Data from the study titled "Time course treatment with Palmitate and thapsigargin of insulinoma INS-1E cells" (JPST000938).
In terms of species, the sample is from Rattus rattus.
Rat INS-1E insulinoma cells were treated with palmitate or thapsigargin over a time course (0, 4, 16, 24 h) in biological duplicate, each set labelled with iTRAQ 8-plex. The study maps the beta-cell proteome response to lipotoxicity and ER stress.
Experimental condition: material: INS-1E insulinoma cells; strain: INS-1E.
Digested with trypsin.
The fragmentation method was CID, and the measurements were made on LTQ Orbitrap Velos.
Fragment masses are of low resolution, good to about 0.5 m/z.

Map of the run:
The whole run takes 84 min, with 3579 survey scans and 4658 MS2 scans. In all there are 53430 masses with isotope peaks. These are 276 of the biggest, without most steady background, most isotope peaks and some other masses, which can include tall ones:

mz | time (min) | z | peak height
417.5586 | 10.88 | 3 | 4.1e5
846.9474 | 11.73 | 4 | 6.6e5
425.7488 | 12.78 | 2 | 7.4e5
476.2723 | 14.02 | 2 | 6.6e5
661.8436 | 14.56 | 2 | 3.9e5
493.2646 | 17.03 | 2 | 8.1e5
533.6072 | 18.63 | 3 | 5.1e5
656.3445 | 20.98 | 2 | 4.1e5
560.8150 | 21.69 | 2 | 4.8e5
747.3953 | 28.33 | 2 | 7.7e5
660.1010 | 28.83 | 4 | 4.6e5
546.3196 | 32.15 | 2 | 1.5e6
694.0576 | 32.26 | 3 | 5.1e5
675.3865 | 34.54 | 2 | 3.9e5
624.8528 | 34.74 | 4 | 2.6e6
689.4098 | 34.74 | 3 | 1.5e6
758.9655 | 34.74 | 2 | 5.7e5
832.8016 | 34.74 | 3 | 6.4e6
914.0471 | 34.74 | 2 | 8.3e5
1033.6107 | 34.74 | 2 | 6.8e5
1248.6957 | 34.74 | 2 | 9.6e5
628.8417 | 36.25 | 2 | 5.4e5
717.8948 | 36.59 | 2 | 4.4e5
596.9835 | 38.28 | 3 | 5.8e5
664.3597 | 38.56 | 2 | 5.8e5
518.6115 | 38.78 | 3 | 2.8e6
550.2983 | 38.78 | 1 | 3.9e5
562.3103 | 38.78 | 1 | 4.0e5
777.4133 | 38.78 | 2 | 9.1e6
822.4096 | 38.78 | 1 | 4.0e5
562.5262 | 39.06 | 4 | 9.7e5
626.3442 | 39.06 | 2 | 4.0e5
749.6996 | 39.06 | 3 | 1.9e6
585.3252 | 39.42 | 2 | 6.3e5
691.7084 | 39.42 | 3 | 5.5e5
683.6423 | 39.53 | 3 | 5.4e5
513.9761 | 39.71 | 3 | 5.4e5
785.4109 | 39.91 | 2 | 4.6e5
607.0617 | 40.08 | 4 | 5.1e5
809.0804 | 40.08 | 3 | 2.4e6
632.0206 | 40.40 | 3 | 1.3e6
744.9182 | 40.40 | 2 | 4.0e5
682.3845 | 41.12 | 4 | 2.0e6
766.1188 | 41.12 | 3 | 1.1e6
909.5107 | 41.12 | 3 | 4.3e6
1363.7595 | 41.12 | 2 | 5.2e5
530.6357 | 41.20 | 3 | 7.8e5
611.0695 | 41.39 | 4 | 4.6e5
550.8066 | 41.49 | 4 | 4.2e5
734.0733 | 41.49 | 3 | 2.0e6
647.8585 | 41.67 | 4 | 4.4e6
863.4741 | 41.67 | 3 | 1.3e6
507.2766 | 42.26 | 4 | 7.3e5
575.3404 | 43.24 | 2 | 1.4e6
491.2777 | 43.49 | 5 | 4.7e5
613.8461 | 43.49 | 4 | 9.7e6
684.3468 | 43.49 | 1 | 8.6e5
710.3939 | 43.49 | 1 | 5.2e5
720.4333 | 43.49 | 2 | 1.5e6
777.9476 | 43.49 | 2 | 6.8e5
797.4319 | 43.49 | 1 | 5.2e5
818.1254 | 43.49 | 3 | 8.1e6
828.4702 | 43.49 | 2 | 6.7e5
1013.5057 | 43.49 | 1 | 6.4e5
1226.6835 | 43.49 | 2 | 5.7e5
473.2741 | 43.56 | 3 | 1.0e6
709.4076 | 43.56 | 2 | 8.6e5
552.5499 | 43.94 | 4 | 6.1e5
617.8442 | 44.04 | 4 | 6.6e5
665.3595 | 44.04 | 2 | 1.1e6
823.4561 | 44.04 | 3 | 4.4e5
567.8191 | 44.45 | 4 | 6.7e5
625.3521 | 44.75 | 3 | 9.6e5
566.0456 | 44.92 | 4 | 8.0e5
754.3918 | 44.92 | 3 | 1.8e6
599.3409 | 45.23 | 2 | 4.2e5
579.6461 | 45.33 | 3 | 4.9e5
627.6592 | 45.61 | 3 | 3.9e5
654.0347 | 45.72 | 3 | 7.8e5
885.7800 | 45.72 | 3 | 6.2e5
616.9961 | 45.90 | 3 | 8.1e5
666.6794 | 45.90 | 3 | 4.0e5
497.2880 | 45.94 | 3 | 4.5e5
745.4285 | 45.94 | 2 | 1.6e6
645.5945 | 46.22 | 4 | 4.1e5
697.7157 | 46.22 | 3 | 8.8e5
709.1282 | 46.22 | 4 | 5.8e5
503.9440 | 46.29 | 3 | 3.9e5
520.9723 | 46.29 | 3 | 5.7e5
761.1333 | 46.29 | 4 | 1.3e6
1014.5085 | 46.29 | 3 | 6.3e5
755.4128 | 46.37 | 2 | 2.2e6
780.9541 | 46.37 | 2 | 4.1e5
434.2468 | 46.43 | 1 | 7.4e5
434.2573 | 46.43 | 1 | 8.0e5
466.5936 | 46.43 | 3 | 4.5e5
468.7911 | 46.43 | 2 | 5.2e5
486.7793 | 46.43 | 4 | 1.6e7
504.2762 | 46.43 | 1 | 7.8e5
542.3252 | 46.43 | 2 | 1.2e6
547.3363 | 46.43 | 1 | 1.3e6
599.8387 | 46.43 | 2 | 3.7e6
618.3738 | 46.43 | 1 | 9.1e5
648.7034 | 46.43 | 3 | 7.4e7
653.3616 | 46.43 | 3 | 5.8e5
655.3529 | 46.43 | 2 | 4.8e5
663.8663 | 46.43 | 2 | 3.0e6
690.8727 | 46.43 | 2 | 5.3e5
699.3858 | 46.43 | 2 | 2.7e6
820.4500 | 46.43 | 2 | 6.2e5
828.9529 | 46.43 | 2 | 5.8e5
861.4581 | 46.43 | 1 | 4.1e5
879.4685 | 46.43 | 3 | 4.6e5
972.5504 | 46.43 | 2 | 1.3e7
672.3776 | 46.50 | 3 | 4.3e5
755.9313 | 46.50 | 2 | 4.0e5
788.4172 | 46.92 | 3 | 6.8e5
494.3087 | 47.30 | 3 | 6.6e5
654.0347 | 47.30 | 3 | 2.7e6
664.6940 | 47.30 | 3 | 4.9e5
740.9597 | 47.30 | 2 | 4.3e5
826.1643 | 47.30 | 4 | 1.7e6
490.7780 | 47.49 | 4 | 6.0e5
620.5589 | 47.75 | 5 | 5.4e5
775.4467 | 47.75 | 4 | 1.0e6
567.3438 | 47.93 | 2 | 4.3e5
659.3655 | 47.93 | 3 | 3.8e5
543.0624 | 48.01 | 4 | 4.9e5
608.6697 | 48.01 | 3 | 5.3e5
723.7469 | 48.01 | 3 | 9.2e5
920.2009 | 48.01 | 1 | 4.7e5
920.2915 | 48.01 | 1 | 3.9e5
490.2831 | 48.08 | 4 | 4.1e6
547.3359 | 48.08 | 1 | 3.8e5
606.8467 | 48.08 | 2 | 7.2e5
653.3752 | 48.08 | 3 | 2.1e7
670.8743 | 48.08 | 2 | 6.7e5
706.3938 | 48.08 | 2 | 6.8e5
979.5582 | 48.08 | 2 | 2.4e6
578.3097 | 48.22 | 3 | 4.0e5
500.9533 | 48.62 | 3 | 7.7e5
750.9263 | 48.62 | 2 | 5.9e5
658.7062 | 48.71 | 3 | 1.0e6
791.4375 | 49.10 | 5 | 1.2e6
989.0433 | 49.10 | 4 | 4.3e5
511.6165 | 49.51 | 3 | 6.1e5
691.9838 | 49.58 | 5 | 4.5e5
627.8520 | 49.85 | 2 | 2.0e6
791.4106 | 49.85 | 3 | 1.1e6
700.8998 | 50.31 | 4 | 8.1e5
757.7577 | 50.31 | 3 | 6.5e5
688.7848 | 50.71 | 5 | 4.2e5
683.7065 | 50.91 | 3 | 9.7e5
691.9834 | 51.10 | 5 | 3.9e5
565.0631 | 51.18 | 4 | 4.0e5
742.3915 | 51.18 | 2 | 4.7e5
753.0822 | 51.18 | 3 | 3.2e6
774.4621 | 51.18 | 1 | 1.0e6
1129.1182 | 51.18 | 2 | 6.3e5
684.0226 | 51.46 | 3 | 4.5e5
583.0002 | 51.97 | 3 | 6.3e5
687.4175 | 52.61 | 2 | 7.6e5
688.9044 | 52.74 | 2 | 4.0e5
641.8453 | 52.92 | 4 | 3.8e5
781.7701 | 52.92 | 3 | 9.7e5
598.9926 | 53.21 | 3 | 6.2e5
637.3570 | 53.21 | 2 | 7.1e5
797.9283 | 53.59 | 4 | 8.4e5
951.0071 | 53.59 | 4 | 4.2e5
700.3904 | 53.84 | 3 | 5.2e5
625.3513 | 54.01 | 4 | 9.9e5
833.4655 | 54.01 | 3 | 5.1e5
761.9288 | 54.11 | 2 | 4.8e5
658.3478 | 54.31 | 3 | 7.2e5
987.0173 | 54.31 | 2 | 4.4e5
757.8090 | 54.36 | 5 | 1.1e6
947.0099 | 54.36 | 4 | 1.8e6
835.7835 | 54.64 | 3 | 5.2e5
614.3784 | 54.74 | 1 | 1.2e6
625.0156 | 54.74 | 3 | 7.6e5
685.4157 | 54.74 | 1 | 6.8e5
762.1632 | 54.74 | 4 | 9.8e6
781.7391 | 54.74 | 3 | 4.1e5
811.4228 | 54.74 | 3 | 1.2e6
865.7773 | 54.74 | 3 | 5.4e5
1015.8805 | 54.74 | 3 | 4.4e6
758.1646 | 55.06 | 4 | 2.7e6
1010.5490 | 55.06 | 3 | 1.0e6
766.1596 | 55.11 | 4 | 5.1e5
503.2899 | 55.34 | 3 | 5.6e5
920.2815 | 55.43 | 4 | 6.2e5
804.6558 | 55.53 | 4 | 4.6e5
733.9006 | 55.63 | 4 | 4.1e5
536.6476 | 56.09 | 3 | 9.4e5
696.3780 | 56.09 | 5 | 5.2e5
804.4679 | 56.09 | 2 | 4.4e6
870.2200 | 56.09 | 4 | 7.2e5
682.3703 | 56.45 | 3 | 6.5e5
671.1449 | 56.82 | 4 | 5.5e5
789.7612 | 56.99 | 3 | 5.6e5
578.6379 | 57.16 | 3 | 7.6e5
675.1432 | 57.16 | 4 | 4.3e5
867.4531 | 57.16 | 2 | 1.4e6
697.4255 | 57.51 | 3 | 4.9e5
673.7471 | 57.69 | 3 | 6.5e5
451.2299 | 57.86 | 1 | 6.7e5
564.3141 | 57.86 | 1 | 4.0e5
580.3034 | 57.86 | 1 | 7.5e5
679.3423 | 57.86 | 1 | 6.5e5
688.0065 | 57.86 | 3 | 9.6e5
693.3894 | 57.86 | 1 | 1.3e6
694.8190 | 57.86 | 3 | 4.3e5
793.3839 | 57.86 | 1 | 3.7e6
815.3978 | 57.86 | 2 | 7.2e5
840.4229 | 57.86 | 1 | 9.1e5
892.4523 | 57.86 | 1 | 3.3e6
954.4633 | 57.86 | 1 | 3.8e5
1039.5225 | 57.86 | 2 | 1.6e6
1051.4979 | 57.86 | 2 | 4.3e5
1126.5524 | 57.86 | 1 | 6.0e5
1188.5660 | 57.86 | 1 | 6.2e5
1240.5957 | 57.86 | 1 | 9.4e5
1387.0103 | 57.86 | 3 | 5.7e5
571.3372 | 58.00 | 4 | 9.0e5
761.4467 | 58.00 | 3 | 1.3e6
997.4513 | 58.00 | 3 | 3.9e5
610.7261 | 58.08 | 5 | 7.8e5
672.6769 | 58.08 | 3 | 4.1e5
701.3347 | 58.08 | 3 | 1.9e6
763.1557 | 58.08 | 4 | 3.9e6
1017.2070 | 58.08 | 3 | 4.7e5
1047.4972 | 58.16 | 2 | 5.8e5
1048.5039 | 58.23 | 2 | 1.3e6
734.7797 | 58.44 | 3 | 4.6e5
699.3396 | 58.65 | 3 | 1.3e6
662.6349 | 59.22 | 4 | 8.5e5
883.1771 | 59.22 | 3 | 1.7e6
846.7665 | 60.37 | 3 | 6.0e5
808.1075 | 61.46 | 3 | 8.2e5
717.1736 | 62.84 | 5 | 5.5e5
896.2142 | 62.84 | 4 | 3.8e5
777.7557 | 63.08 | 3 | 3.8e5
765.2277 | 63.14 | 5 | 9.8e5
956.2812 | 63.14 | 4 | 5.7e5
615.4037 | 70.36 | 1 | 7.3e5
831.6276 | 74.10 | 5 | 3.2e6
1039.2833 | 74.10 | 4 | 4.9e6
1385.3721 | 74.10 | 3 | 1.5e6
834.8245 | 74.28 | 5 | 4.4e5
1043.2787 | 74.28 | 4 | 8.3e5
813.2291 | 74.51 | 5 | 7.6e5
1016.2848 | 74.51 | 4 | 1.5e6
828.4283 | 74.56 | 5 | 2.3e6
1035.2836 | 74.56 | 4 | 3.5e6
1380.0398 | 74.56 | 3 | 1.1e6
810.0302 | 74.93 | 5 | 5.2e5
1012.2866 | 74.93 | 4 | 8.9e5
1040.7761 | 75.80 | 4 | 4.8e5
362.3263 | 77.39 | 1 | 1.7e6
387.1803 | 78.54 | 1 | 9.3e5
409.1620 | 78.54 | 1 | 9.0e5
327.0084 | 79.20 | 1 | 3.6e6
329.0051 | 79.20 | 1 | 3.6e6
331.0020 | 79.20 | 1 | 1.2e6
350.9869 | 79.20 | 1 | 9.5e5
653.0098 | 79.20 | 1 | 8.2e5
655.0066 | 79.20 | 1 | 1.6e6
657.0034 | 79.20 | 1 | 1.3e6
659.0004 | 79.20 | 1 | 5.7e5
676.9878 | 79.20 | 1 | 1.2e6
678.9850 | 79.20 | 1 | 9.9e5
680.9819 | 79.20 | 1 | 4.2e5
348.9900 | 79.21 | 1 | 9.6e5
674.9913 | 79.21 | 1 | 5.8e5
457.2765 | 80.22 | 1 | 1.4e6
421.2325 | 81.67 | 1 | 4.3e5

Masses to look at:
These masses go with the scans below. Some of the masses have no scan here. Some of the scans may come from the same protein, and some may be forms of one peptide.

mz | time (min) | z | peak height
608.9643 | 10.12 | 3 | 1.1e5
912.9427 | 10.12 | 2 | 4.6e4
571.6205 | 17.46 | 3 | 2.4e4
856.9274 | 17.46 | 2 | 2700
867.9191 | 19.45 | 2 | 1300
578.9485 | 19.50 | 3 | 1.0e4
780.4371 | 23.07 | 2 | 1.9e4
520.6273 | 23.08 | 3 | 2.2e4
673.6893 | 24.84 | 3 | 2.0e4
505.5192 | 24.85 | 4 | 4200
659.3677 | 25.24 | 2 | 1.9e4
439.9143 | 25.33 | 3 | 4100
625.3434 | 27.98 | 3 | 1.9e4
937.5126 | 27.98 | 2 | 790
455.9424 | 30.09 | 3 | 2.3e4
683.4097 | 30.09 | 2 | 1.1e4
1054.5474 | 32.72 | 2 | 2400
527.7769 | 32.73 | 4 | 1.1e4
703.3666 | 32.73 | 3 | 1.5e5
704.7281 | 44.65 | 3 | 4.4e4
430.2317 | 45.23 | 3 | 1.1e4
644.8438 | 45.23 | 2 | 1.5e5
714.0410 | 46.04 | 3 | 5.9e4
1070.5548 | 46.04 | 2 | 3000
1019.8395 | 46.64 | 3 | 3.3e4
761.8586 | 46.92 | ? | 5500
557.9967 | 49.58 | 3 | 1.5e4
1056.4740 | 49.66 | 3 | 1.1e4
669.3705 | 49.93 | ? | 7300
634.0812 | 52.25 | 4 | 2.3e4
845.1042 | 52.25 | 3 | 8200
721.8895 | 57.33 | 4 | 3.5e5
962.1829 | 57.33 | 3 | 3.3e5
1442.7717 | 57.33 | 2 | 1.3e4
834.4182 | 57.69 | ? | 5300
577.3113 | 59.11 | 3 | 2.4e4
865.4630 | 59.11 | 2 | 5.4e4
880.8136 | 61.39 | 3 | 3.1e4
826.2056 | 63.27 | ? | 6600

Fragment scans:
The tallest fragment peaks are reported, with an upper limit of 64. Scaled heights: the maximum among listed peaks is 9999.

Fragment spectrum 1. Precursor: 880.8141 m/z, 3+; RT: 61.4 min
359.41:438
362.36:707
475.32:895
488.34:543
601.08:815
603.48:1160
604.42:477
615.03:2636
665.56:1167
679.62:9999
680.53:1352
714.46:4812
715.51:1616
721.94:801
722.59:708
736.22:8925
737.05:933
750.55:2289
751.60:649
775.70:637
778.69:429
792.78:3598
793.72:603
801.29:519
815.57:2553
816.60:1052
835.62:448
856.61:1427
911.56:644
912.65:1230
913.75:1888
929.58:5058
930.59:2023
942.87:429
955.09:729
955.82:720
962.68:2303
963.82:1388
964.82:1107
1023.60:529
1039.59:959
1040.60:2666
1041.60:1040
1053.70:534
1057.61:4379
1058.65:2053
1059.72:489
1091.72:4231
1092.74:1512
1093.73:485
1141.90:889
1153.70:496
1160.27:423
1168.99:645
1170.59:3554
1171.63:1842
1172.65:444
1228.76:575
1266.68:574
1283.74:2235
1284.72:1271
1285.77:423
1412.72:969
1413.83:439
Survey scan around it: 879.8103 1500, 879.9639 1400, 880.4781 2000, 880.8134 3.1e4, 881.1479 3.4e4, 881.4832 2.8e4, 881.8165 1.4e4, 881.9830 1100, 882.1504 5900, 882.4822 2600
Candidates: {"[iTRAQ8plex]-GIQFLVEHELLQNTPEEIAR": 0.99}
Protein: Cytohesin-2 (Cyth2, P63035, Rattus norvegicus)
Peak identities:
y3	359.41
b1	362.36
b2	475.32
y4	488.34
b3	603.48
b3 isotope	604.42
b8++	615.03
b9++	679.62
y6	714.46
y6 isotope	715.51
b10++	736.22
b4	750.55
b4 isotope	751.60
y13++	775.70
b11++	792.78
y7	815.57
y7 isotope	816.60
a5	835.62
b12++	856.61
y8-H2O	911.56
b13++	913.75
y8	929.58
y8 isotope	930.59
b14-H2O++	955.09
b6	962.68
b6 isotope	963.82
y9-H2O	1039.59
y9-NH3	1040.60
y9-NH3 isotope	1041.60
y9	1057.61
y9 isotope	1058.65
b7	1091.72
b7 isotope	1092.74
b17++	1141.90
y10-NH3	1153.70
y10	1170.59
y10 isotope	1171.63
b8	1228.76
y11	1283.74
y11 isotope	1284.72
y12	1412.72
y12 isotope	1413.83

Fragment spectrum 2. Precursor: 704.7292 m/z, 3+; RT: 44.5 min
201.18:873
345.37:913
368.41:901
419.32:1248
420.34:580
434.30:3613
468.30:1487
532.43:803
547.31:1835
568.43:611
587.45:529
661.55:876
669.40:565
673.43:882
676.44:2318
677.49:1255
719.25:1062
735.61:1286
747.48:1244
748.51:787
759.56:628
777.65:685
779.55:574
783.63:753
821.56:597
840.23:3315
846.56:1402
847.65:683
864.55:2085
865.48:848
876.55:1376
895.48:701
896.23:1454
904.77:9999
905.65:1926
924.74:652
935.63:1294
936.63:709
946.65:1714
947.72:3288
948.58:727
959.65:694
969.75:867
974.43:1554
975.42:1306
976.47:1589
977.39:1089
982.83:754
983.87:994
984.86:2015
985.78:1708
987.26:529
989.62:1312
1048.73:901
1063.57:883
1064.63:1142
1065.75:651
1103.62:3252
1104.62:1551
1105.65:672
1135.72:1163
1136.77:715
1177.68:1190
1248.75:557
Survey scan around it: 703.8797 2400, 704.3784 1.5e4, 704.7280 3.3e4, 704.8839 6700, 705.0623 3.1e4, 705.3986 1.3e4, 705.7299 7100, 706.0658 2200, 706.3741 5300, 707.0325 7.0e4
Candidates: {"[iTRAQ8plex]-ELETSLAEAEK[iTRAQ8plex]QR": 0.99}
Protein: Rat GCP360 (Golgb1, Q63714, Rattus norvegicus)
Peak identities:
y3++	368.41
b1	434.30
y5++	468.30
b2	547.31
y7++	568.43
b3	676.44
b3 isotope	677.49
y10++	719.25
y3	735.61
b4-H2O	759.56
b4	777.65
y11++	783.63
y12++	840.23
y4-H2O or b5-H2O	846.56
y4 or b5	864.55
y5	935.63
y5 isotope	936.63
b6-H2O	959.65
b12++	969.75
b7	1048.73
y6	1064.63
y6 isotope	1065.75
y7	1135.72
y7 isotope	1136.77
b8	1177.68

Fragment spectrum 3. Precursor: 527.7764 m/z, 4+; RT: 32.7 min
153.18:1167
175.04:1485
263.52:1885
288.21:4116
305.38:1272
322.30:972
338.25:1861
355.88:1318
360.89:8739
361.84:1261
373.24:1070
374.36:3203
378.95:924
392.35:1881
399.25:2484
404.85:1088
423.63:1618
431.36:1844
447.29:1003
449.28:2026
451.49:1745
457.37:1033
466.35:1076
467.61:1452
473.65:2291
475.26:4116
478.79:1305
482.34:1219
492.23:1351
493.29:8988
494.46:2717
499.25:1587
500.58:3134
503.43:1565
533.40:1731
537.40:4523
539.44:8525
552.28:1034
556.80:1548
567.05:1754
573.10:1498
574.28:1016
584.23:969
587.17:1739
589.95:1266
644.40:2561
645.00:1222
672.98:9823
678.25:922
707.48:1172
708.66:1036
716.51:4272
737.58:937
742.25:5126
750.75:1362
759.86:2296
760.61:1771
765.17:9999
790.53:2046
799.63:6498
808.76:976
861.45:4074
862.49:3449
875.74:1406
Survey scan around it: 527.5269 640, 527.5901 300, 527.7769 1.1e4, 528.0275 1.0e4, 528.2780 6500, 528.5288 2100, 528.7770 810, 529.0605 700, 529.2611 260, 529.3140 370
Candidates: {"[iTRAQ8plex]-STPSSGDVQVTEDAVRR": 0.99}
Protein: General transcription factor IIF subunit 1 (Gtf2f1, Q6AY96, Rattus norvegicus)
Peak identities:
y1	175.04
b1	392.35
y8++	473.65
b2-H2O	475.26
b2	493.29
b2 isotope	494.46
y9++	537.40
y15+++	539.44
y10++	587.17
y11++	644.40
y12++	672.98
y13++	716.51
y14++	759.86
y15++	808.76

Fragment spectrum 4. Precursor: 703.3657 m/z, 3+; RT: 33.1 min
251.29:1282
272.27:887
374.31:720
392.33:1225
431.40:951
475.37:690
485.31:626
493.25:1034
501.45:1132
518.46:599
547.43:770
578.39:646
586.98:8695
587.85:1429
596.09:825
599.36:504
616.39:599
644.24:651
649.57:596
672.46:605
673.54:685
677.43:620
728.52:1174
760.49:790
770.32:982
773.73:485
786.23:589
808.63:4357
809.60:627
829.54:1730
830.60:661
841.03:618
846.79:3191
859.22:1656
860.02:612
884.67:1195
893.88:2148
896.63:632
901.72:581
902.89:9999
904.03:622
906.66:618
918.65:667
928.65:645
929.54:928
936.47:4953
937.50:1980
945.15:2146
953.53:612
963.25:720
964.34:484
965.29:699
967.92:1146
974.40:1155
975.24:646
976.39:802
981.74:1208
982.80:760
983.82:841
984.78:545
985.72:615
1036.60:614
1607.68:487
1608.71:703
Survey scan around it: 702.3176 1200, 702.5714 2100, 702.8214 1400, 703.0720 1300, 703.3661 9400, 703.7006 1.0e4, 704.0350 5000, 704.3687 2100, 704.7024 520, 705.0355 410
Same neutral mass as scan 3, in a different charge state and at about the same time. The peaks in common include scan 3's b1, b2, y10++, y11++ and y15++.
Candidates: {"[iTRAQ8plex]-STPSSGDVQVTEDAVRR": 0.99}
Protein: General transcription factor IIF subunit 1 (Gtf2f1, Q6AY96, Rattus norvegicus)
Peak identities:
y4++	251.29
b1	392.33
b2-H2O	475.37
b2	493.25
y4	501.45
b8++	518.46
y10++	586.98
y5-NH3	599.36
y5	616.39
y11++	644.24
b4	677.43
y6-NH3	728.52
y15++	808.63
y7-NH3	829.54
y7-NH3 isotope	830.60
y7	846.79
y16++	859.22
b7	936.47
b7 isotope	937.50
b16++	967.92
b13	1607.68

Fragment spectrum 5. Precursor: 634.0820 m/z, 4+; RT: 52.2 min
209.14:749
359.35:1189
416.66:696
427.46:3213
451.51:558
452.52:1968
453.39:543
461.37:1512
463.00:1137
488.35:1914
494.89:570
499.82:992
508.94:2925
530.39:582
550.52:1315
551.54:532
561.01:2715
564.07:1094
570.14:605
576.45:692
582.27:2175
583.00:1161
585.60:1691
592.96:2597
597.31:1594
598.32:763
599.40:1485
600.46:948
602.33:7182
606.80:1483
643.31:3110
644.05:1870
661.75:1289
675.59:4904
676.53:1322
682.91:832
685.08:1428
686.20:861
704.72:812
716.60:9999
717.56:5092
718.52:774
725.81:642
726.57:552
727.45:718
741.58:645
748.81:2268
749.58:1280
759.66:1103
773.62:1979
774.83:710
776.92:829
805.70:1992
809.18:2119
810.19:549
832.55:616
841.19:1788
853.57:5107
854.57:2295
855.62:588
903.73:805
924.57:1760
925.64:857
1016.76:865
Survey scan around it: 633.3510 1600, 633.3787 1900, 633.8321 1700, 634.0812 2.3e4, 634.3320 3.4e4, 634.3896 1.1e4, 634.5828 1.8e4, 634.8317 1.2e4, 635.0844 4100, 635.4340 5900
Candidates: {"[iTRAQ8plex]-RLEEALM[Oxidation]ADM[Oxidation]LAHVEELAR": 0.99}
Protein: Methyl-CpG binding domain protein 3 (Mbd3, F7EY92, Rattus norvegicus)
Peak identities:
y3	359.35
y7++	427.46
b5++	452.52
b1	461.37
y8++	463.00
y4	488.35
b6++	508.94
y10++	592.96
y5-H2O	599.40
b9++ or a3	675.59
y6	716.60
y6 isotope	717.56
b10++	748.81
y13++	759.66
b11++	805.70
b4	832.55
b12++	841.19
y7	853.57
y7 isotope	854.57
b5	903.73
y8	924.57
y8 isotope	925.64
b6	1016.76

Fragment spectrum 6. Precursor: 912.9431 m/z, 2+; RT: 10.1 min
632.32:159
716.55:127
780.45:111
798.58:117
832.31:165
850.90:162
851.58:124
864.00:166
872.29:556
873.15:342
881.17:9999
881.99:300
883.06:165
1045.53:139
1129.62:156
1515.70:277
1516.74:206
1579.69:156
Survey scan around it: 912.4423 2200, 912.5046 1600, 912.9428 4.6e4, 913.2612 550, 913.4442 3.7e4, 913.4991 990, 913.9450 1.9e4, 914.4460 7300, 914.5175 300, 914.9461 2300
Candidates: {"[iTRAQ8plex]-M[Oxidation]AQERQEQEEAR": 0.90}
Protein: Src substrate cortactin (Cttn, Q66HL2, Rattus norvegicus)
Peak identities:
y5	632.32
b4	780.45
y7-NH3	872.29
y7-NH3 isotope	873.15
b10	1579.69

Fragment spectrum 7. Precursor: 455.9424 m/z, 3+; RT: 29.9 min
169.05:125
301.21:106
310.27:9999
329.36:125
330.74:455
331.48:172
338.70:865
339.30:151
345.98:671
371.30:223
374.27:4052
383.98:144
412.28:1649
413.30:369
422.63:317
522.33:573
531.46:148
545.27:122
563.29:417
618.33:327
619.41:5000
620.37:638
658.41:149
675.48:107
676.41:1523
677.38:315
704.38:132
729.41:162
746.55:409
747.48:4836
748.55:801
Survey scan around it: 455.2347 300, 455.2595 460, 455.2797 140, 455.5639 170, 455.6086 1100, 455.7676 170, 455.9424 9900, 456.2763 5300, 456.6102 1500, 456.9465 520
Candidates: {"[iTRAQ8plex]-EELAPAK[iTRAQ8plex]": 0.95}
Protein: Apoptotic chromatin condensation inducer in the nucleus (Acin1, E9PST5, Rattus norvegicus)
Peak identities:
y3++	310.27
b3++	338.70
y4++	345.98
b4++	374.27
b5++	422.63
y2	522.33
b2	563.29
y3	619.41
y3 isotope	620.37
b3	676.41
b3 isotope	677.38
b4	747.48
b4 isotope	748.55

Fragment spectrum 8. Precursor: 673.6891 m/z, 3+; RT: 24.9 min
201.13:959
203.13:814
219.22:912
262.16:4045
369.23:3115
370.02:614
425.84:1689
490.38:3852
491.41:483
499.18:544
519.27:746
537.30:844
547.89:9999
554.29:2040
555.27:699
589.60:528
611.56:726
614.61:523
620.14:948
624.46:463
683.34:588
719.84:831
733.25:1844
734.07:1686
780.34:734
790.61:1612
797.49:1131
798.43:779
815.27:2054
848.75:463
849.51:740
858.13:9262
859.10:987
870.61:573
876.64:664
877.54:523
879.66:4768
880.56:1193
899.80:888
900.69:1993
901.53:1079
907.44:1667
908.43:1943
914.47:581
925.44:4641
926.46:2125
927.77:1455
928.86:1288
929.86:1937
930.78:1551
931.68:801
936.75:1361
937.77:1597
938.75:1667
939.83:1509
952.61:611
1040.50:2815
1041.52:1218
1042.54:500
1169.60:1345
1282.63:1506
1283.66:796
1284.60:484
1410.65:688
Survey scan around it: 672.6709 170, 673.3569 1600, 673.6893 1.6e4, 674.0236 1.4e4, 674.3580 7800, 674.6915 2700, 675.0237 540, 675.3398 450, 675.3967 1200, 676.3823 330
Candidates: {"[iTRAQ8plex]-K[iTRAQ8plex]LEDQNEYESR": 0.99}
Protein: Oxysterol-binding protein (Osbpl9, A0A8I6ANM6, Rattus norvegicus)
Peak identities:
y2	262.16
b1++	369.23
b2++	425.84
b3++	490.38
y4-NH3	537.30
b4++	547.89
y4	554.29
y4 isotope	555.27
y5	683.34
b7++	733.25
y6-NH3	780.34
y6	797.49
b8++	815.27
b9-H2O++	870.61
b9++	879.66
y7-H2O	907.44
y7-NH3	908.43
y7	925.44
y7 isotope	926.46
y8	1040.50
y8 isotope	1041.52
y9	1169.60
y10	1282.63
y10 isotope	1283.66

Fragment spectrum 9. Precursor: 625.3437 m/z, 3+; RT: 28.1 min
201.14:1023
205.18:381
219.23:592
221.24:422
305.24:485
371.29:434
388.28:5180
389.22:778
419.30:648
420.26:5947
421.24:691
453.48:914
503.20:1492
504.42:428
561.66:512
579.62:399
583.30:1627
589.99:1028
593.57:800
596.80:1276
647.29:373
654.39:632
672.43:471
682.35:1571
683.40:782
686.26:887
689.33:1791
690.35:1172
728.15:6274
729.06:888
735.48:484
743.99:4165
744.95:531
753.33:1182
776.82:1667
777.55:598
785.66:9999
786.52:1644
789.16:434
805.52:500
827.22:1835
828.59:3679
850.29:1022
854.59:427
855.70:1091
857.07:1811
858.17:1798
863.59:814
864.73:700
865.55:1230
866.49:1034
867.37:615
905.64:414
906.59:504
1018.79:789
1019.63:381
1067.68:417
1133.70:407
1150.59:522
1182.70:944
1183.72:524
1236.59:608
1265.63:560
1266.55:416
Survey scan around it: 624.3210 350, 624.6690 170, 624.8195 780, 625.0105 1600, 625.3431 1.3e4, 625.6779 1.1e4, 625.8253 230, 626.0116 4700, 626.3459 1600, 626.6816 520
Candidates: {"[iTRAQ8plex]-DYVAK[iTRAQ8plex]GEDVNR": 0.99}
Protein: Myotrophin (Mtpn, P62775, Rattus norvegicus)
Peak identities:
y3-NH3	371.29
y3	388.28
y3 isotope	389.22
b1	420.26
b1 isotope	421.24
y4	503.20
b2	583.30
b5++	593.57
y8++	596.80
a3	654.39
b3	682.35
b3 isotope	683.40
b7++	686.26
y6	689.33
y10++	728.15
b8++	743.99
b4	753.33
b10++	850.29

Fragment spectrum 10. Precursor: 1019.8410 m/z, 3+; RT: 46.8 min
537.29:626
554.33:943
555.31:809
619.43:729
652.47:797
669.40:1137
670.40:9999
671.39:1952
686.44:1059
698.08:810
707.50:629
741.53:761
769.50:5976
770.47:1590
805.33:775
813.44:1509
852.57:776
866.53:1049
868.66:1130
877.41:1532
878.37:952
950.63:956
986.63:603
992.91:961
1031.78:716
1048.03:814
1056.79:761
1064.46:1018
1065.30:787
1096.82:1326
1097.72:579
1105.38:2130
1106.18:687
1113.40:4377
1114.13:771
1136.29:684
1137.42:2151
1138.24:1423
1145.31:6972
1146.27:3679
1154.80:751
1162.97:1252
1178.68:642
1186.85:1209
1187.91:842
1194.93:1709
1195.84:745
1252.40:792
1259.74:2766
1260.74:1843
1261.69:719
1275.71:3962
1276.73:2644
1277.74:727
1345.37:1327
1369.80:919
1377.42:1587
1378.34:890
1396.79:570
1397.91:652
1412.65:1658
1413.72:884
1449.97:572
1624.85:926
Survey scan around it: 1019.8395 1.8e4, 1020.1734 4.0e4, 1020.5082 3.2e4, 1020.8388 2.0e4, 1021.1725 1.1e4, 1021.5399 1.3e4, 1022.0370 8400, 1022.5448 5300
Candidates: {"[iTRAQ8plex]-SYDVPPPPM[Oxidation]EPDHP[Oxidation]FYSNISK[iTRAQ8plex]": 0.25, "[iTRAQ8plex]-SYDVPPPPM[Oxidation]EP[Oxidation]DHPFYSNISK[iTRAQ8plex]": 0.10, "[iTRAQ8plex]-SYDVPPPPM[Oxidation]EPDH[Oxidation]PFYSNISK[iTRAQ8plex]": 0.10}
Protein: Phosphoglycerate mutase 1 (Pgam1, P25113, Rattus norvegicus), if the peptide is right
Peak identities (best match):
b2-H2O	537.29
b3-H2O	652.47
b3	670.40
b3 isotope	671.39
a4	741.53
b4	769.50
b4 isotope	770.47
y5	852.57
b5	866.53
y12-H2O++	868.66
y12++	877.41
y15++	1048.03
y16++	1096.82
y17-H2O++	1136.29
y17++	1145.31
y18++	1194.93
y8	1275.71
y11	1624.85

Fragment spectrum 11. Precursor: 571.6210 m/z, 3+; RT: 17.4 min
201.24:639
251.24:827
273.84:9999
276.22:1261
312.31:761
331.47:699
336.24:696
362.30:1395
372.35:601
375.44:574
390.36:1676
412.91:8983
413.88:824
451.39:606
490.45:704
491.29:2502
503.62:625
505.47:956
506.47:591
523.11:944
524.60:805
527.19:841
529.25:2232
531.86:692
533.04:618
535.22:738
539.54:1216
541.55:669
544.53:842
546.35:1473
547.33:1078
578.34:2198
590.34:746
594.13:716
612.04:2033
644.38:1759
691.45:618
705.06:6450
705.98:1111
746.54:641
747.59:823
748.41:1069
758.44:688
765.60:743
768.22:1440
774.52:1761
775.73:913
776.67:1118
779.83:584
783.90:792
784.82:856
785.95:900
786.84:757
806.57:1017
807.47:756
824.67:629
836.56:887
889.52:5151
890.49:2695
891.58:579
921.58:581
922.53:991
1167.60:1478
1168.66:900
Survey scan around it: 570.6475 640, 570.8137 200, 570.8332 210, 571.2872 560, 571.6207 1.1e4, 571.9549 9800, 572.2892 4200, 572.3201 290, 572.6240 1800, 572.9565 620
Candidates: {"[iTRAQ8plex]-GESPVDYDGGRTR": 0.99}
Protein: Protein disulfide-isomerase A6 (Pdia6, Q63081, Rattus norvegicus)
Peak identities:
y5++	273.84
y2	276.22
y6++	331.47
b1	362.30
y7++	412.91
b2	491.29
b7++	527.19
y5-NH3	529.25
y5	546.35
b3	578.34
y11++	612.04
y6-NH3	644.38
b5	774.52
b6	889.52
b6 isotope	890.49
b8	1167.60
b8 isotope	1168.66

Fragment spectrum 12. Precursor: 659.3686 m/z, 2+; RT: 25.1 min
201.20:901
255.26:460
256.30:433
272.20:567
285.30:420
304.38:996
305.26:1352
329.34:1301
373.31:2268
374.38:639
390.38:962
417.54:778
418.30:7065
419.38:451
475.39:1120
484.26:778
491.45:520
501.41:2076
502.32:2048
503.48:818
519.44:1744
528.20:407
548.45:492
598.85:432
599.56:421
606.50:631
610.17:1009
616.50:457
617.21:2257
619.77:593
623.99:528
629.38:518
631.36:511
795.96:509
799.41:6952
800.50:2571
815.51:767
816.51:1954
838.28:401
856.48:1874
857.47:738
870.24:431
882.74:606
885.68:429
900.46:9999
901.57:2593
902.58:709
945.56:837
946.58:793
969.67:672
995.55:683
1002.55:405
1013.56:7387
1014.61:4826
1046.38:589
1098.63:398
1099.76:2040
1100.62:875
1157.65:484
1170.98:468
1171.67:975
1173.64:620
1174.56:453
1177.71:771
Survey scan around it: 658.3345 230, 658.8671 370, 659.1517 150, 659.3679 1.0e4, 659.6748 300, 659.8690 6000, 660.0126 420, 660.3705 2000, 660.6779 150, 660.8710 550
Candidates: {"[iTRAQ8plex]-ITPAEETPR": 0.99}
Protein: Cholesin (Chlsn, Q5I0E3, Rattus norvegicus)
Peak identities:
y2-NH3	255.26
y2	272.20
y3	373.31
y3 isotope	374.38
a1	390.38
b1	418.30
b1 isotope	419.38
y4-H2O	484.26
a2	491.45
b2-H2O	501.41
y4	502.32
y4 isotope	503.48
b2	519.44
b3	616.50
y5	631.36
y7	799.41
y7 isotope	800.50
b5	816.51
y8	900.46
y8 isotope	901.57
b6	945.56

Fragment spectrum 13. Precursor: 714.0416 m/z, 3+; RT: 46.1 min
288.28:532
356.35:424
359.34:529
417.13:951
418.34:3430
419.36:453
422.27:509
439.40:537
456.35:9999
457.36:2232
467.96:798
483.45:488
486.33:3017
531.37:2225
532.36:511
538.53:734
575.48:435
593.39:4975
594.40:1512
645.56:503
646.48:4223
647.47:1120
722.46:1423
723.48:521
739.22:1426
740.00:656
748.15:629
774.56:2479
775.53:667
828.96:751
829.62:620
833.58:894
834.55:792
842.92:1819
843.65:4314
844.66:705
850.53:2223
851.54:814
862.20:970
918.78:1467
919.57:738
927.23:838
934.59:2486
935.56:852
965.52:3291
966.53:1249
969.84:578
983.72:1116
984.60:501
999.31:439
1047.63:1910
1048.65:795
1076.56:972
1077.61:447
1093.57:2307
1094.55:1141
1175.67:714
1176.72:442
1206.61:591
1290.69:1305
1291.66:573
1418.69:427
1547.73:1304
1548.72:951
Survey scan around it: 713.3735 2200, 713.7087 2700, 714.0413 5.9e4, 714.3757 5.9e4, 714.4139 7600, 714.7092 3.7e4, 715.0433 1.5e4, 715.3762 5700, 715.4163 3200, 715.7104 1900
Candidates: {"[iTRAQ8plex]-LLDQC[Carbamidomethyl]IQDQEHPAIR": 0.99}
Protein: Ran-binding protein 6 (Ranbp6, D4A634, Rattus norvegicus)
Peak identities:
y2	288.28
y3	359.34
b1	418.34
b1 isotope	419.36
y4-NH3	439.40
y4	456.35
y4 isotope	457.36
y8++	483.45
b2	531.37
b2 isotope	532.36
y5-H2O	575.48
y5	593.39
y5 isotope	594.40
b3	646.48
b3 isotope	647.47
y6	722.46
y6 isotope	723.48
y12++	748.15
b4	774.56
b4 isotope	775.53
b11++	842.92
y7	850.53
y7 isotope	851.54
y14++	862.20
b13++	927.23
b5	934.59
b5 isotope	935.56
y8	965.52
y8 isotope	966.53
b14++	983.72
b6	1047.63
b6 isotope	1048.65
y9-NH3	1076.56
y9-NH3 isotope	1077.61
y9	1093.57
y9 isotope	1094.55
b7	1175.67
b7 isotope	1176.72
y10	1206.61
b8	1290.69
b8 isotope	1291.66
b9	1418.69
b10	1547.73
b10 isotope	1548.72

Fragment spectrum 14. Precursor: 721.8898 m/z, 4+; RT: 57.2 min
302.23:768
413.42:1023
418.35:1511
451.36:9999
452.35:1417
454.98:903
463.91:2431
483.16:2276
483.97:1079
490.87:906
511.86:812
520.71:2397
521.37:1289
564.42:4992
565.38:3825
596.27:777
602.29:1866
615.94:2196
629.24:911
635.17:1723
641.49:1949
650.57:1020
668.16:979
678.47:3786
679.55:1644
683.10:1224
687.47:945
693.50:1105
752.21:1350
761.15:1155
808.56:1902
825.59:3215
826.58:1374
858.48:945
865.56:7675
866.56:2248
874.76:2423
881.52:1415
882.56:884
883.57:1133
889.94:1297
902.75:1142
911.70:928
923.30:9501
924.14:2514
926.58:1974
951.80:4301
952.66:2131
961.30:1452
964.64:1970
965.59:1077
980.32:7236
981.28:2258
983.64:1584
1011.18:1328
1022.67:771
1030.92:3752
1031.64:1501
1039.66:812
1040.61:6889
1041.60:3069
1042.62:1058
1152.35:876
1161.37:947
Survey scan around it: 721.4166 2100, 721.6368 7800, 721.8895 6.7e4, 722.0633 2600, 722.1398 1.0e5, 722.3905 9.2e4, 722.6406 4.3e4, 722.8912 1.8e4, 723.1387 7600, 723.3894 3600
Candidates: {"[iTRAQ8plex]-IM[Oxidation]LFTGGPPTQGPGM[Oxidation]VVGDELK[iTRAQ8plex]": 0.99}
Protein: Protein transport protein SEC23 (Sec23b, A0A8I5ZKS5, Rattus norvegicus)
Peak identities:
b1	418.35
y1	451.36
y1 isotope	452.35
y2	564.42
b3	678.47
b3 isotope	679.55
y10++	683.10
y3	693.50
b12++	761.15
y4	808.56
b4	825.59
b4 isotope	826.58
y5	865.56
y5 isotope	866.56
y14++	874.76
b15++	911.70
y15++	923.30
b5	926.58
y16++	951.80
b16++	961.30
y6	964.64
y17++	980.32
b6	983.64
b7-H2O	1022.67
y18++	1030.92
b7	1040.61
b7 isotope	1041.60
b20++	1161.37

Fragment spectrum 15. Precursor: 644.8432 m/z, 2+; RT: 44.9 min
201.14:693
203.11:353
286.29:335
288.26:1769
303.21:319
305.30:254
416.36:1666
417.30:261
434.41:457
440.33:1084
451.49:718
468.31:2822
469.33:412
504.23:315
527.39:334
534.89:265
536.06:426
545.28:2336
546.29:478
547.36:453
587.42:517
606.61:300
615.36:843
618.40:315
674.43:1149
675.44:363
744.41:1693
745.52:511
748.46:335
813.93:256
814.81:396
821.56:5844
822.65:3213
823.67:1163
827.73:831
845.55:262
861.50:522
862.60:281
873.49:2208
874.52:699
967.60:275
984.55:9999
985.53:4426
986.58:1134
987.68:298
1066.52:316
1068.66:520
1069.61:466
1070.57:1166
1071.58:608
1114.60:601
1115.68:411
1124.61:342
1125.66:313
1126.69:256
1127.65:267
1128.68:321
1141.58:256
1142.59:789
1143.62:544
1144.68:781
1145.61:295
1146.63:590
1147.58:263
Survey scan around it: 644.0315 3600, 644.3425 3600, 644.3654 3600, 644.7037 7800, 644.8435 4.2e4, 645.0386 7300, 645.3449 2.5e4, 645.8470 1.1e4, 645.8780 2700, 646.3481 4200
Candidates: {"[iTRAQ8plex]-YFEEIQR": 0.99}
Protein: Nuclear receptor coactivator 5 (Ncoa5, A0A8I6AHM9, Rattus norvegicus)
Peak identities:
y2	303.21
y3	416.36
y3 isotope	417.30
a1	440.33
b1	468.31
b1 isotope	469.33
y4-H2O	527.39
y4	545.28
y4 isotope	546.29
a2	587.42
b2	615.36
y5	674.43
y5 isotope	675.44
b3	744.41
b3 isotope	745.52
y6	821.56
y6 isotope	822.65
b4	873.49
b4 isotope	874.52
b5	986.58
b5 isotope	987.68
b6	1114.60
b6 isotope	1115.68

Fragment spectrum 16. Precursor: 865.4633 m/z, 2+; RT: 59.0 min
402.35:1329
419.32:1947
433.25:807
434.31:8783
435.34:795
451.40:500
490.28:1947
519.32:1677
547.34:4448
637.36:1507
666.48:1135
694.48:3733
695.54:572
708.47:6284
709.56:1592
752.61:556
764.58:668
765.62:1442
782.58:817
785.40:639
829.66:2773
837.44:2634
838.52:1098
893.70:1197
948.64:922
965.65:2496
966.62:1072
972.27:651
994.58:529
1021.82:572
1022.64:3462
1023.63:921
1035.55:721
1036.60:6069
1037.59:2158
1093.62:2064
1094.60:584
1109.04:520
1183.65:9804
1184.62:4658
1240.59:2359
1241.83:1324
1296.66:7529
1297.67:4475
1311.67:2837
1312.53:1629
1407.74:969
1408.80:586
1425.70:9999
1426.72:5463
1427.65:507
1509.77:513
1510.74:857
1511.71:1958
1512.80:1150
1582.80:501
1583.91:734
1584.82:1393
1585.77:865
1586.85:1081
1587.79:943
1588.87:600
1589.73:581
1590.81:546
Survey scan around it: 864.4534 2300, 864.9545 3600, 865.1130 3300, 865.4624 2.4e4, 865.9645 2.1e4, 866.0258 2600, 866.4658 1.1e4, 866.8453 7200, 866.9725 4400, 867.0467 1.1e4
Candidates: {"[iTRAQ8plex]-EIFAQEAFAPFR": 0.99}
Protein: Choline dehydrogenase, mitochondrial (Chdh, Q6UPE0, Rattus norvegicus)
Peak identities:
y3-NH3	402.35
y3	419.32
b1	434.31
b1 isotope	435.34
y4	490.28
b2	547.34
y5	637.36
a3	666.48
b3	694.48
b3 isotope	695.54
y6	708.47
y6 isotope	709.56
b4	765.62
y7	837.44
y7 isotope	838.52
b5	893.70
y8	965.65
y8 isotope	966.62
a6	994.58
b6	1022.64
b6 isotope	1023.63
y9	1036.60
y9 isotope	1037.59
b7	1093.62
b7 isotope	1094.60
y10	1183.65
y10 isotope	1184.62
b8	1240.59
y11	1296.66
y11 isotope	1297.67
b9	1311.67
b9 isotope	1312.53
b10	1408.80

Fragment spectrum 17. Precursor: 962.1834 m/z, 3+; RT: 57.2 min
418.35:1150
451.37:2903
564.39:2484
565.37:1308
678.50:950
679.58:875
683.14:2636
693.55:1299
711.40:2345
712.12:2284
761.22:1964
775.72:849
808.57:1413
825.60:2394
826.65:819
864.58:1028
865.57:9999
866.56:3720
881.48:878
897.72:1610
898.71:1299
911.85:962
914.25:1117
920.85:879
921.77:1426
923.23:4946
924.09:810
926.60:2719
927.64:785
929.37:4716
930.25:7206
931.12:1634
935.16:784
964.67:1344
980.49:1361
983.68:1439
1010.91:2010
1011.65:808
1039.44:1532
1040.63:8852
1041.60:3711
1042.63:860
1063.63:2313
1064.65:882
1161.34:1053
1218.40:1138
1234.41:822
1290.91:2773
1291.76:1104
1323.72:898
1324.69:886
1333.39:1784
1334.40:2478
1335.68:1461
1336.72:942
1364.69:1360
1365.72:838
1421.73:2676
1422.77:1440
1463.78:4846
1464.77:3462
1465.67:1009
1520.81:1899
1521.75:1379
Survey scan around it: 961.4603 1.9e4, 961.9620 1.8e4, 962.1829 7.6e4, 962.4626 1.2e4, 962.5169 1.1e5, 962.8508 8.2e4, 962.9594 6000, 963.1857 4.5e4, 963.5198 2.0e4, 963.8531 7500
Same neutral mass as scan 14, in a different charge state and at about the same time. The peaks in common include scan 14's y2, y3, y4, y5, y6, y10++, y15++ and y17++.
Candidates: {"[iTRAQ8plex]-IM[Oxidation]LFTGGPPTQGPGM[Oxidation]VVGDELK[iTRAQ8plex]": 0.99}
Protein: Protein transport protein SEC23 (Sec23b, A0A8I5ZKS5, Rattus norvegicus)
Peak identities:
b1	418.35
y1	451.37
y2	564.39
b3	678.50
y10++	683.14
y3	693.55
y11++	711.40
b12++	761.22
y12++	775.72
y4	808.57
b4	825.60
b4 isotope	826.65
y5	865.57
y5 isotope	866.56
y15++	923.23
b5	926.60
b5 isotope	927.64
y6	964.67
y17++	980.49
b6	983.68
b7	1040.63
b7 isotope	1041.60
y7	1063.63
y7 isotope	1064.65
b20++	1161.34
y21++	1234.41
b10	1335.68
b10 isotope	1336.72
y10	1364.69
y10 isotope	1365.72
y11	1421.73
y11 isotope	1422.77
b11	1463.78
b11 isotope	1464.77
b12	1520.81
b12 isotope	1521.75

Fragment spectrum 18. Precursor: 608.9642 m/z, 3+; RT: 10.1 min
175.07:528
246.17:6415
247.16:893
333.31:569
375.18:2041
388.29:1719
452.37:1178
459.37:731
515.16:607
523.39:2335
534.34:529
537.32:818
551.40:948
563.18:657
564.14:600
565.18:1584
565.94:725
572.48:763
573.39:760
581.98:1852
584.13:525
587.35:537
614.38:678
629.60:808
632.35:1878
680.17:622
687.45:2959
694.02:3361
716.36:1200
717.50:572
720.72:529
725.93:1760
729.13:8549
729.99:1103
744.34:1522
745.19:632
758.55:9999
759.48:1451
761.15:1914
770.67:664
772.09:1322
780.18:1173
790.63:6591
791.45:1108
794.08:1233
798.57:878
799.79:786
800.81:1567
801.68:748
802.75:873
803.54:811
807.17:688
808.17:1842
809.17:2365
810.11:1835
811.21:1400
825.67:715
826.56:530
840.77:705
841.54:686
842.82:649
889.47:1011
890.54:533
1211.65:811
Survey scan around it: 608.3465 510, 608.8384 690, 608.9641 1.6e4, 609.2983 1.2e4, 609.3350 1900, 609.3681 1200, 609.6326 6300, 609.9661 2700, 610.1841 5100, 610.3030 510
Candidates: {"[iTRAQ8plex]-M[Oxidation]AQERQEQEEAR": 0.99}
Protein: Src substrate cortactin (Cttn, Q66HL2, Rattus norvegicus)
Peak identities:
y1	175.07
y2	246.17
y3	375.18
b1	452.37
b2 or y8++	523.39
y5-H2O	614.38
y5	632.35
y11++	687.45
b9++	725.93
y6-NH3	744.34
y6-NH3 isotope	745.19
y6	761.15
b10++	790.63
y7	889.47
y7 isotope	890.54

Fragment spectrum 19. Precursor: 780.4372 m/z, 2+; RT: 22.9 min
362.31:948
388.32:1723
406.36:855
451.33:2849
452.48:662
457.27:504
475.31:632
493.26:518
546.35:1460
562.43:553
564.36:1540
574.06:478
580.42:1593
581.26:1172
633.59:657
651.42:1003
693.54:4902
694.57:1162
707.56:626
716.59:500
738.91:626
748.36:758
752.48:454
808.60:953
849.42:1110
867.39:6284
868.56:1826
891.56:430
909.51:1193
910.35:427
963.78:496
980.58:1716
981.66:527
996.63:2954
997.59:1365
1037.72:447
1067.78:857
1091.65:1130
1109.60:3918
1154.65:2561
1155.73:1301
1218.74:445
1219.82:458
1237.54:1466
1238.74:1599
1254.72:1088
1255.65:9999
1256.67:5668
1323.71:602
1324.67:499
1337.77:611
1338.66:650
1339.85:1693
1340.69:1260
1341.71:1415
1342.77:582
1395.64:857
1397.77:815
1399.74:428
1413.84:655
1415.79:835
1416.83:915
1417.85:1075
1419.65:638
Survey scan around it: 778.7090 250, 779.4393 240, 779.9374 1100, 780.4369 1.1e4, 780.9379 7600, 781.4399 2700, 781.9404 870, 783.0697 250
Candidates: {"[iTRAQ8plex]-TSASTDIEK[iTRAQ8plex]": 0.99}
Protein: Microtubule-actin cross-linking factor 1 (Macf1, D3ZHV2, Rattus norvegicus)
Peak identities:
b1	406.36
y1	451.33
y1 isotope	452.48
b2-H2O	475.31
b2	493.26
b3-H2O	546.35
y2-H2O	562.43
b3	564.36
y2	580.42
b4	651.42
y3	693.54
y3 isotope	694.57
b5	752.48
y4	808.60
b6-H2O	849.42
b6	867.39
b6 isotope	868.56
y5-H2O	891.56
y5	909.51
y5 isotope	910.35
b7	980.58
b7 isotope	981.66
y6	996.63
y6 isotope	997.59
b8-H2O	1091.65
b8	1109.60
y8	1154.65
y8 isotope	1155.73

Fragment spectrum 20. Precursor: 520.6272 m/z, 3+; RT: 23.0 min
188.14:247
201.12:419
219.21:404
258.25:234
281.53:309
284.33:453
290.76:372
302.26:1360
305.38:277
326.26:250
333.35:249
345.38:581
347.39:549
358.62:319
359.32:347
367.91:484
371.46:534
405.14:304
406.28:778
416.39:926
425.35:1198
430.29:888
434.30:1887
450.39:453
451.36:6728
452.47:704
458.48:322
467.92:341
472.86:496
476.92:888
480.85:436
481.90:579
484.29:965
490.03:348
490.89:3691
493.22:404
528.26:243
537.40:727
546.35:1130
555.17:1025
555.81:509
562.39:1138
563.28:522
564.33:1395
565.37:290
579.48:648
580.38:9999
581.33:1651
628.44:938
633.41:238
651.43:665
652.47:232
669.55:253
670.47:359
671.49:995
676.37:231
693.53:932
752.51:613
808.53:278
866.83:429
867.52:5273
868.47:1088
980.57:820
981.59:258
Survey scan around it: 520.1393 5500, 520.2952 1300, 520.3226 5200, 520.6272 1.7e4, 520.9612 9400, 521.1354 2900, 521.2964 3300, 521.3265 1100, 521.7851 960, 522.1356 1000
Same neutral mass as scan 19, in a different charge state and at about the same time. The peaks in common include that scan's b4, b5, b6, b7, y1, y2, y3 and y4.
Candidates: {"[iTRAQ8plex]-TSASTDIEK[iTRAQ8plex]": 0.99}
Protein: Microtubule-actin cross-linking factor 1 (Macf1, D3ZHV2, Rattus norvegicus)
Peak identities:
y2++	290.76
b4++	326.26
b1	406.28
b6-H2O++	425.35
b6++ or y1-NH3	434.30
y1	451.36
y1 isotope	452.47
b7++	490.89
b3-H2O or b8-H2O++	546.35
b8++	555.17
y2-H2O	562.39
y2-H2O isotope	563.28
b3	564.33
b3 isotope	565.37
y2	580.38
y2 isotope	581.33
b4-H2O	633.41
b4	651.43
b4 isotope	652.47
y3	693.53
b5	752.51
y4	808.53
b6	867.52
b6 isotope	868.47
b7	980.57
b7 isotope	981.59

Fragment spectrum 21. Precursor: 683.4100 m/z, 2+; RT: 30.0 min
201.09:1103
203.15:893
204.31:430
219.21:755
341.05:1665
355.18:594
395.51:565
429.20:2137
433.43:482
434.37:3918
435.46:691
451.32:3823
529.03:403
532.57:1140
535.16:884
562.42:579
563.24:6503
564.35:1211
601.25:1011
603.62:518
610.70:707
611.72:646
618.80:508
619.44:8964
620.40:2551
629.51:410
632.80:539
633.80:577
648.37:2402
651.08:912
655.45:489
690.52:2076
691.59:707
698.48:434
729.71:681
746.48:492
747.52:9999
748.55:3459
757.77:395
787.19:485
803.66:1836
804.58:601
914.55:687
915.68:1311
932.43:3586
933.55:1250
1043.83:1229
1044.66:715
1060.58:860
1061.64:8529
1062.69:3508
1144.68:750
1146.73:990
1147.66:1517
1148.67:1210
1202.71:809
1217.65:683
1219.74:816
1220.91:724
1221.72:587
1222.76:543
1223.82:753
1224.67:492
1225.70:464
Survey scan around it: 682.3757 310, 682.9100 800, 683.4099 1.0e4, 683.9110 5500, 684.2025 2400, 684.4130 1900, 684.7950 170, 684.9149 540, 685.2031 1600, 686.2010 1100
Same neutral mass as scan 7, at another charge and at about the same time. Recurring here: that scan's b2, b4 and y3.
Candidates: {"[iTRAQ8plex]-EELAPAK[iTRAQ8plex]": 0.95}
Protein: Apoptotic chromatin condensation inducer in the nucleus (Acin1, E9PST5, Rattus norvegicus)
Peak identities:
y1-H2O	433.43
b1	434.37
b1 isotope	435.46
y1	451.32
a2	535.16
b2	563.24
b2 isotope	564.35
y3	619.44
y3 isotope	620.40
a3	648.37
y4	690.52
y4 isotope	691.59
b4	747.52
b4 isotope	748.55
y5	803.66
y5 isotope	804.58
y6-H2O	914.55
b6 or y6-NH3	915.68
y6	932.43
y6 isotope	933.55

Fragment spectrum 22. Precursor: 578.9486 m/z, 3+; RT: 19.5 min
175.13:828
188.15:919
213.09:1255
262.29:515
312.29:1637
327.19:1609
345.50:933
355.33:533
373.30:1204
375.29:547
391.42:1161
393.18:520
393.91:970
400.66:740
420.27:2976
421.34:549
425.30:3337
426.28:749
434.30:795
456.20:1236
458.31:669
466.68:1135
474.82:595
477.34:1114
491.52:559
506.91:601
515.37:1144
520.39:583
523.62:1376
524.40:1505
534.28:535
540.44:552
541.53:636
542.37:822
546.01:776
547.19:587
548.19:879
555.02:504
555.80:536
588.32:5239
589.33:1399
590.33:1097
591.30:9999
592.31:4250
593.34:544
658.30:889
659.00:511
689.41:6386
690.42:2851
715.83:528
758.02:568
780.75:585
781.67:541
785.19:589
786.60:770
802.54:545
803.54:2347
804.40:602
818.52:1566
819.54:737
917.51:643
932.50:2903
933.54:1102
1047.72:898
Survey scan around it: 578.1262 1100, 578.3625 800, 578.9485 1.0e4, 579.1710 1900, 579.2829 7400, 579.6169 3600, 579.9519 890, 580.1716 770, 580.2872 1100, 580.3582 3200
Candidates: {"[iTRAQ8plex]-DGNPDNETYLHR": 0.99}
Protein: RNA helicase (Ddx19b, A0A8I6GAE6, Rattus norvegicus)
Peak identities:
y1	175.13
y3++	213.09
y2	312.29
y5++	345.50
b1	420.27
b1 isotope	421.34
y3	425.30
y3 isotope	426.28
y7++	466.68
b2	477.34
y8++	524.40
y4	588.32
y4 isotope	589.33
b3	591.30
b3 isotope	592.31
y11++	658.30
y5	689.41
y5 isotope	690.42
b5	803.54
b5 isotope	804.40
y6	818.52
y6 isotope	819.54
b6	917.51
y7	932.50
y7 isotope	933.54

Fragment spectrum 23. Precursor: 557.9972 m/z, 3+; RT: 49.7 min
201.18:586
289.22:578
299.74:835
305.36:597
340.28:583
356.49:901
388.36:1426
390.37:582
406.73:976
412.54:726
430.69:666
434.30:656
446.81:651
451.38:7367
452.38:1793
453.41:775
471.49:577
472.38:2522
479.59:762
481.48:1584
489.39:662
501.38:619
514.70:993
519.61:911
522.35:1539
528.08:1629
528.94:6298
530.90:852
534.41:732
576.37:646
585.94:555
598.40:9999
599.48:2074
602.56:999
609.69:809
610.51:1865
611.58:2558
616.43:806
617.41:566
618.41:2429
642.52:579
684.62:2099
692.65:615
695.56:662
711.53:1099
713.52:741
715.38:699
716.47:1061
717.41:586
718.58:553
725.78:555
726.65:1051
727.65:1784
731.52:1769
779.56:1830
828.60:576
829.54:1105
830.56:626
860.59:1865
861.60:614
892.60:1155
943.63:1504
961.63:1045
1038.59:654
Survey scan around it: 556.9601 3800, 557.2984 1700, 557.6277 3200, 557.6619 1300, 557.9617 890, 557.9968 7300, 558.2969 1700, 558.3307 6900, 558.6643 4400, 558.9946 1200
Candidates: {"[iTRAQ8plex]-ELALETLM[Oxidation]K[iTRAQ8plex]": 0.99}
Protein: Nucleolar complex protein 4 homolog (Noc4l, Q5I0I8, Rattus norvegicus)
Peak identities:
y2++	299.74
y3++	356.49
y4++	406.73
y1	451.38
y1 isotope	452.38
y5++	471.49
b6-H2O++	472.38
b6++	481.48
y6++	528.08
b7-H2O++	528.94
y2	598.40
y2 isotope	599.48
b8-H2O++	602.56
b8++	611.58
b3	618.41
y3	711.53
b4-H2O	713.52
b4	731.52
b5	860.59
b5 isotope	861.60
b6-H2O	943.63
b6	961.63

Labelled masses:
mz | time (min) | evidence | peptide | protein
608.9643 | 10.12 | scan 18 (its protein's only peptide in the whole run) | [iTRAQ8plex]-M[Oxidation]AQERQEQEEAR | Cttn (rests on one peptide)
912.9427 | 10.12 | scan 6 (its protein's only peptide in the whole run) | [iTRAQ8plex]-M[Oxidation]AQERQEQEEAR | Cttn (rests on one peptide)
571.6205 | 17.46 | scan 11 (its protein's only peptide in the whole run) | [iTRAQ8plex]-GESPVDYDGGRTR | Pdia6 (rests on one peptide)
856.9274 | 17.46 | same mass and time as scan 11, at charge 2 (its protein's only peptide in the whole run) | [iTRAQ8plex]-GESPVDYDGGRTR | Pdia6 (rests on one peptide)
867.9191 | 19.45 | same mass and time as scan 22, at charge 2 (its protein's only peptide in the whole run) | [iTRAQ8plex]-DGNPDNETYLHR | Ddx19b (rests on one peptide)
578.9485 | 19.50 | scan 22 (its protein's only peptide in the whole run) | [iTRAQ8plex]-DGNPDNETYLHR | Ddx19b (rests on one peptide)
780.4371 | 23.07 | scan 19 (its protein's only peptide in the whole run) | [iTRAQ8plex]-TSASTDIEK[iTRAQ8plex] | Macf1 (rests on one peptide)
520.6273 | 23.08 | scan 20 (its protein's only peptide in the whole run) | [iTRAQ8plex]-TSASTDIEK[iTRAQ8plex] | Macf1 (rests on one peptide)
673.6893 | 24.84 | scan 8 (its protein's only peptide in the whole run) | [iTRAQ8plex]-K[iTRAQ8plex]LEDQNEYESR | Osbpl9 (rests on one peptide)
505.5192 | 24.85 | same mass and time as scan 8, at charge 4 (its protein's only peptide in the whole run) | [iTRAQ8plex]-K[iTRAQ8plex]LEDQNEYESR | Osbpl9 (rests on one peptide)
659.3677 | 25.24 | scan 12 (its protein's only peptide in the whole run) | [iTRAQ8plex]-ITPAEETPR | Chlsn (rests on one peptide)
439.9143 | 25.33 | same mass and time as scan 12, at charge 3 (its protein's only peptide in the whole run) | [iTRAQ8plex]-ITPAEETPR | Chlsn (rests on one peptide)
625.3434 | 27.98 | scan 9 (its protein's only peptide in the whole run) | [iTRAQ8plex]-DYVAK[iTRAQ8plex]GEDVNR | Mtpn (rests on one peptide)
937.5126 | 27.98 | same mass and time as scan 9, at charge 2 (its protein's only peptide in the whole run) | [iTRAQ8plex]-DYVAK[iTRAQ8plex]GEDVNR | Mtpn (rests on one peptide)
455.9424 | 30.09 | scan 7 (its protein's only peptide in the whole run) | [iTRAQ8plex]-EELAPAK[iTRAQ8plex] | Acin1 (rests on one peptide)
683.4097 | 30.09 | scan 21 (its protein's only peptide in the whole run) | [iTRAQ8plex]-EELAPAK[iTRAQ8plex] | Acin1 (rests on one peptide)
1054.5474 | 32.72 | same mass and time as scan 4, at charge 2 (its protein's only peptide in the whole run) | [iTRAQ8plex]-STPSSGDVQVTEDAVRR | Gtf2f1 (rests on one peptide)
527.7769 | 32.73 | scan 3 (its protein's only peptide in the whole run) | [iTRAQ8plex]-STPSSGDVQVTEDAVRR | Gtf2f1 (rests on one peptide)
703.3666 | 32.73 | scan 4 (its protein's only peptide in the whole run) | [iTRAQ8plex]-STPSSGDVQVTEDAVRR | Gtf2f1 (rests on one peptide)
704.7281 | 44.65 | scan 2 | [iTRAQ8plex]-ELETSLAEAEK[iTRAQ8plex]QR | Golgb1
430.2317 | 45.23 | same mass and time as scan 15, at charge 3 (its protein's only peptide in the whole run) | [iTRAQ8plex]-YFEEIQR | Ncoa5 (rests on one peptide)
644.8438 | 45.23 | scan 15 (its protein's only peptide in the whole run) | [iTRAQ8plex]-YFEEIQR | Ncoa5 (rests on one peptide)
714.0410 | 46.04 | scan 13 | [iTRAQ8plex]-LLDQC[Carbamidomethyl]IQDQEHPAIR | Ranbp6
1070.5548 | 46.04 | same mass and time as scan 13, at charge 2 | [iTRAQ8plex]-LLDQC[Carbamidomethyl]IQDQEHPAIR | Ranbp6
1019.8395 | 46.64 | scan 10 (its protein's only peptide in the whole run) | [iTRAQ8plex]-SYDVPPPPM[Oxidation]EPDHP[Oxidation]FYSNISK[iTRAQ8plex] (only a guess) | Pgam1, if the peptide is right (rests on one peptide)
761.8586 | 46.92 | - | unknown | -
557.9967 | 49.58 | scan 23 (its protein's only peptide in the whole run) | [iTRAQ8plex]-ELALETLM[Oxidation]K[iTRAQ8plex] | Noc4l (rests on one peptide)
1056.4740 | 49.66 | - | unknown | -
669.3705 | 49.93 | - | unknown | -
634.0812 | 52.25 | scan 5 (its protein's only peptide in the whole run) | [iTRAQ8plex]-RLEEALM[Oxidation]ADM[Oxidation]LAHVEELAR | Mbd3 (rests on one peptide)
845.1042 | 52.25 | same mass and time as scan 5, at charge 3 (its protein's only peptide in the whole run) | [iTRAQ8plex]-RLEEALM[Oxidation]ADM[Oxidation]LAHVEELAR | Mbd3 (rests on one peptide)
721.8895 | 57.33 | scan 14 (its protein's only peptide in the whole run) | [iTRAQ8plex]-IM[Oxidation]LFTGGPPTQGPGM[Oxidation]VVGDELK[iTRAQ8plex] | Sec23b (rests on one peptide)
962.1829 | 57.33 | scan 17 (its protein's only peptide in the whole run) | [iTRAQ8plex]-IM[Oxidation]LFTGGPPTQGPGM[Oxidation]VVGDELK[iTRAQ8plex] | Sec23b (rests on one peptide)
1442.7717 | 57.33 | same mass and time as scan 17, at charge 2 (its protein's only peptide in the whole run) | [iTRAQ8plex]-IM[Oxidation]LFTGGPPTQGPGM[Oxidation]VVGDELK[iTRAQ8plex] | Sec23b (rests on one peptide)
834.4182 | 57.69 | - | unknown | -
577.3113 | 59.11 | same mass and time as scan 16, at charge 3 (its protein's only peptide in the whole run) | [iTRAQ8plex]-EIFAQEAFAPFR | Chdh (rests on one peptide)
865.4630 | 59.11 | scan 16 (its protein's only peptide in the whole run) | [iTRAQ8plex]-EIFAQEAFAPFR | Chdh (rests on one peptide)
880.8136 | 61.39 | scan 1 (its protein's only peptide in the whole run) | [iTRAQ8plex]-GIQFLVEHELLQNTPEEIAR | Cyth2 (rests on one peptide)
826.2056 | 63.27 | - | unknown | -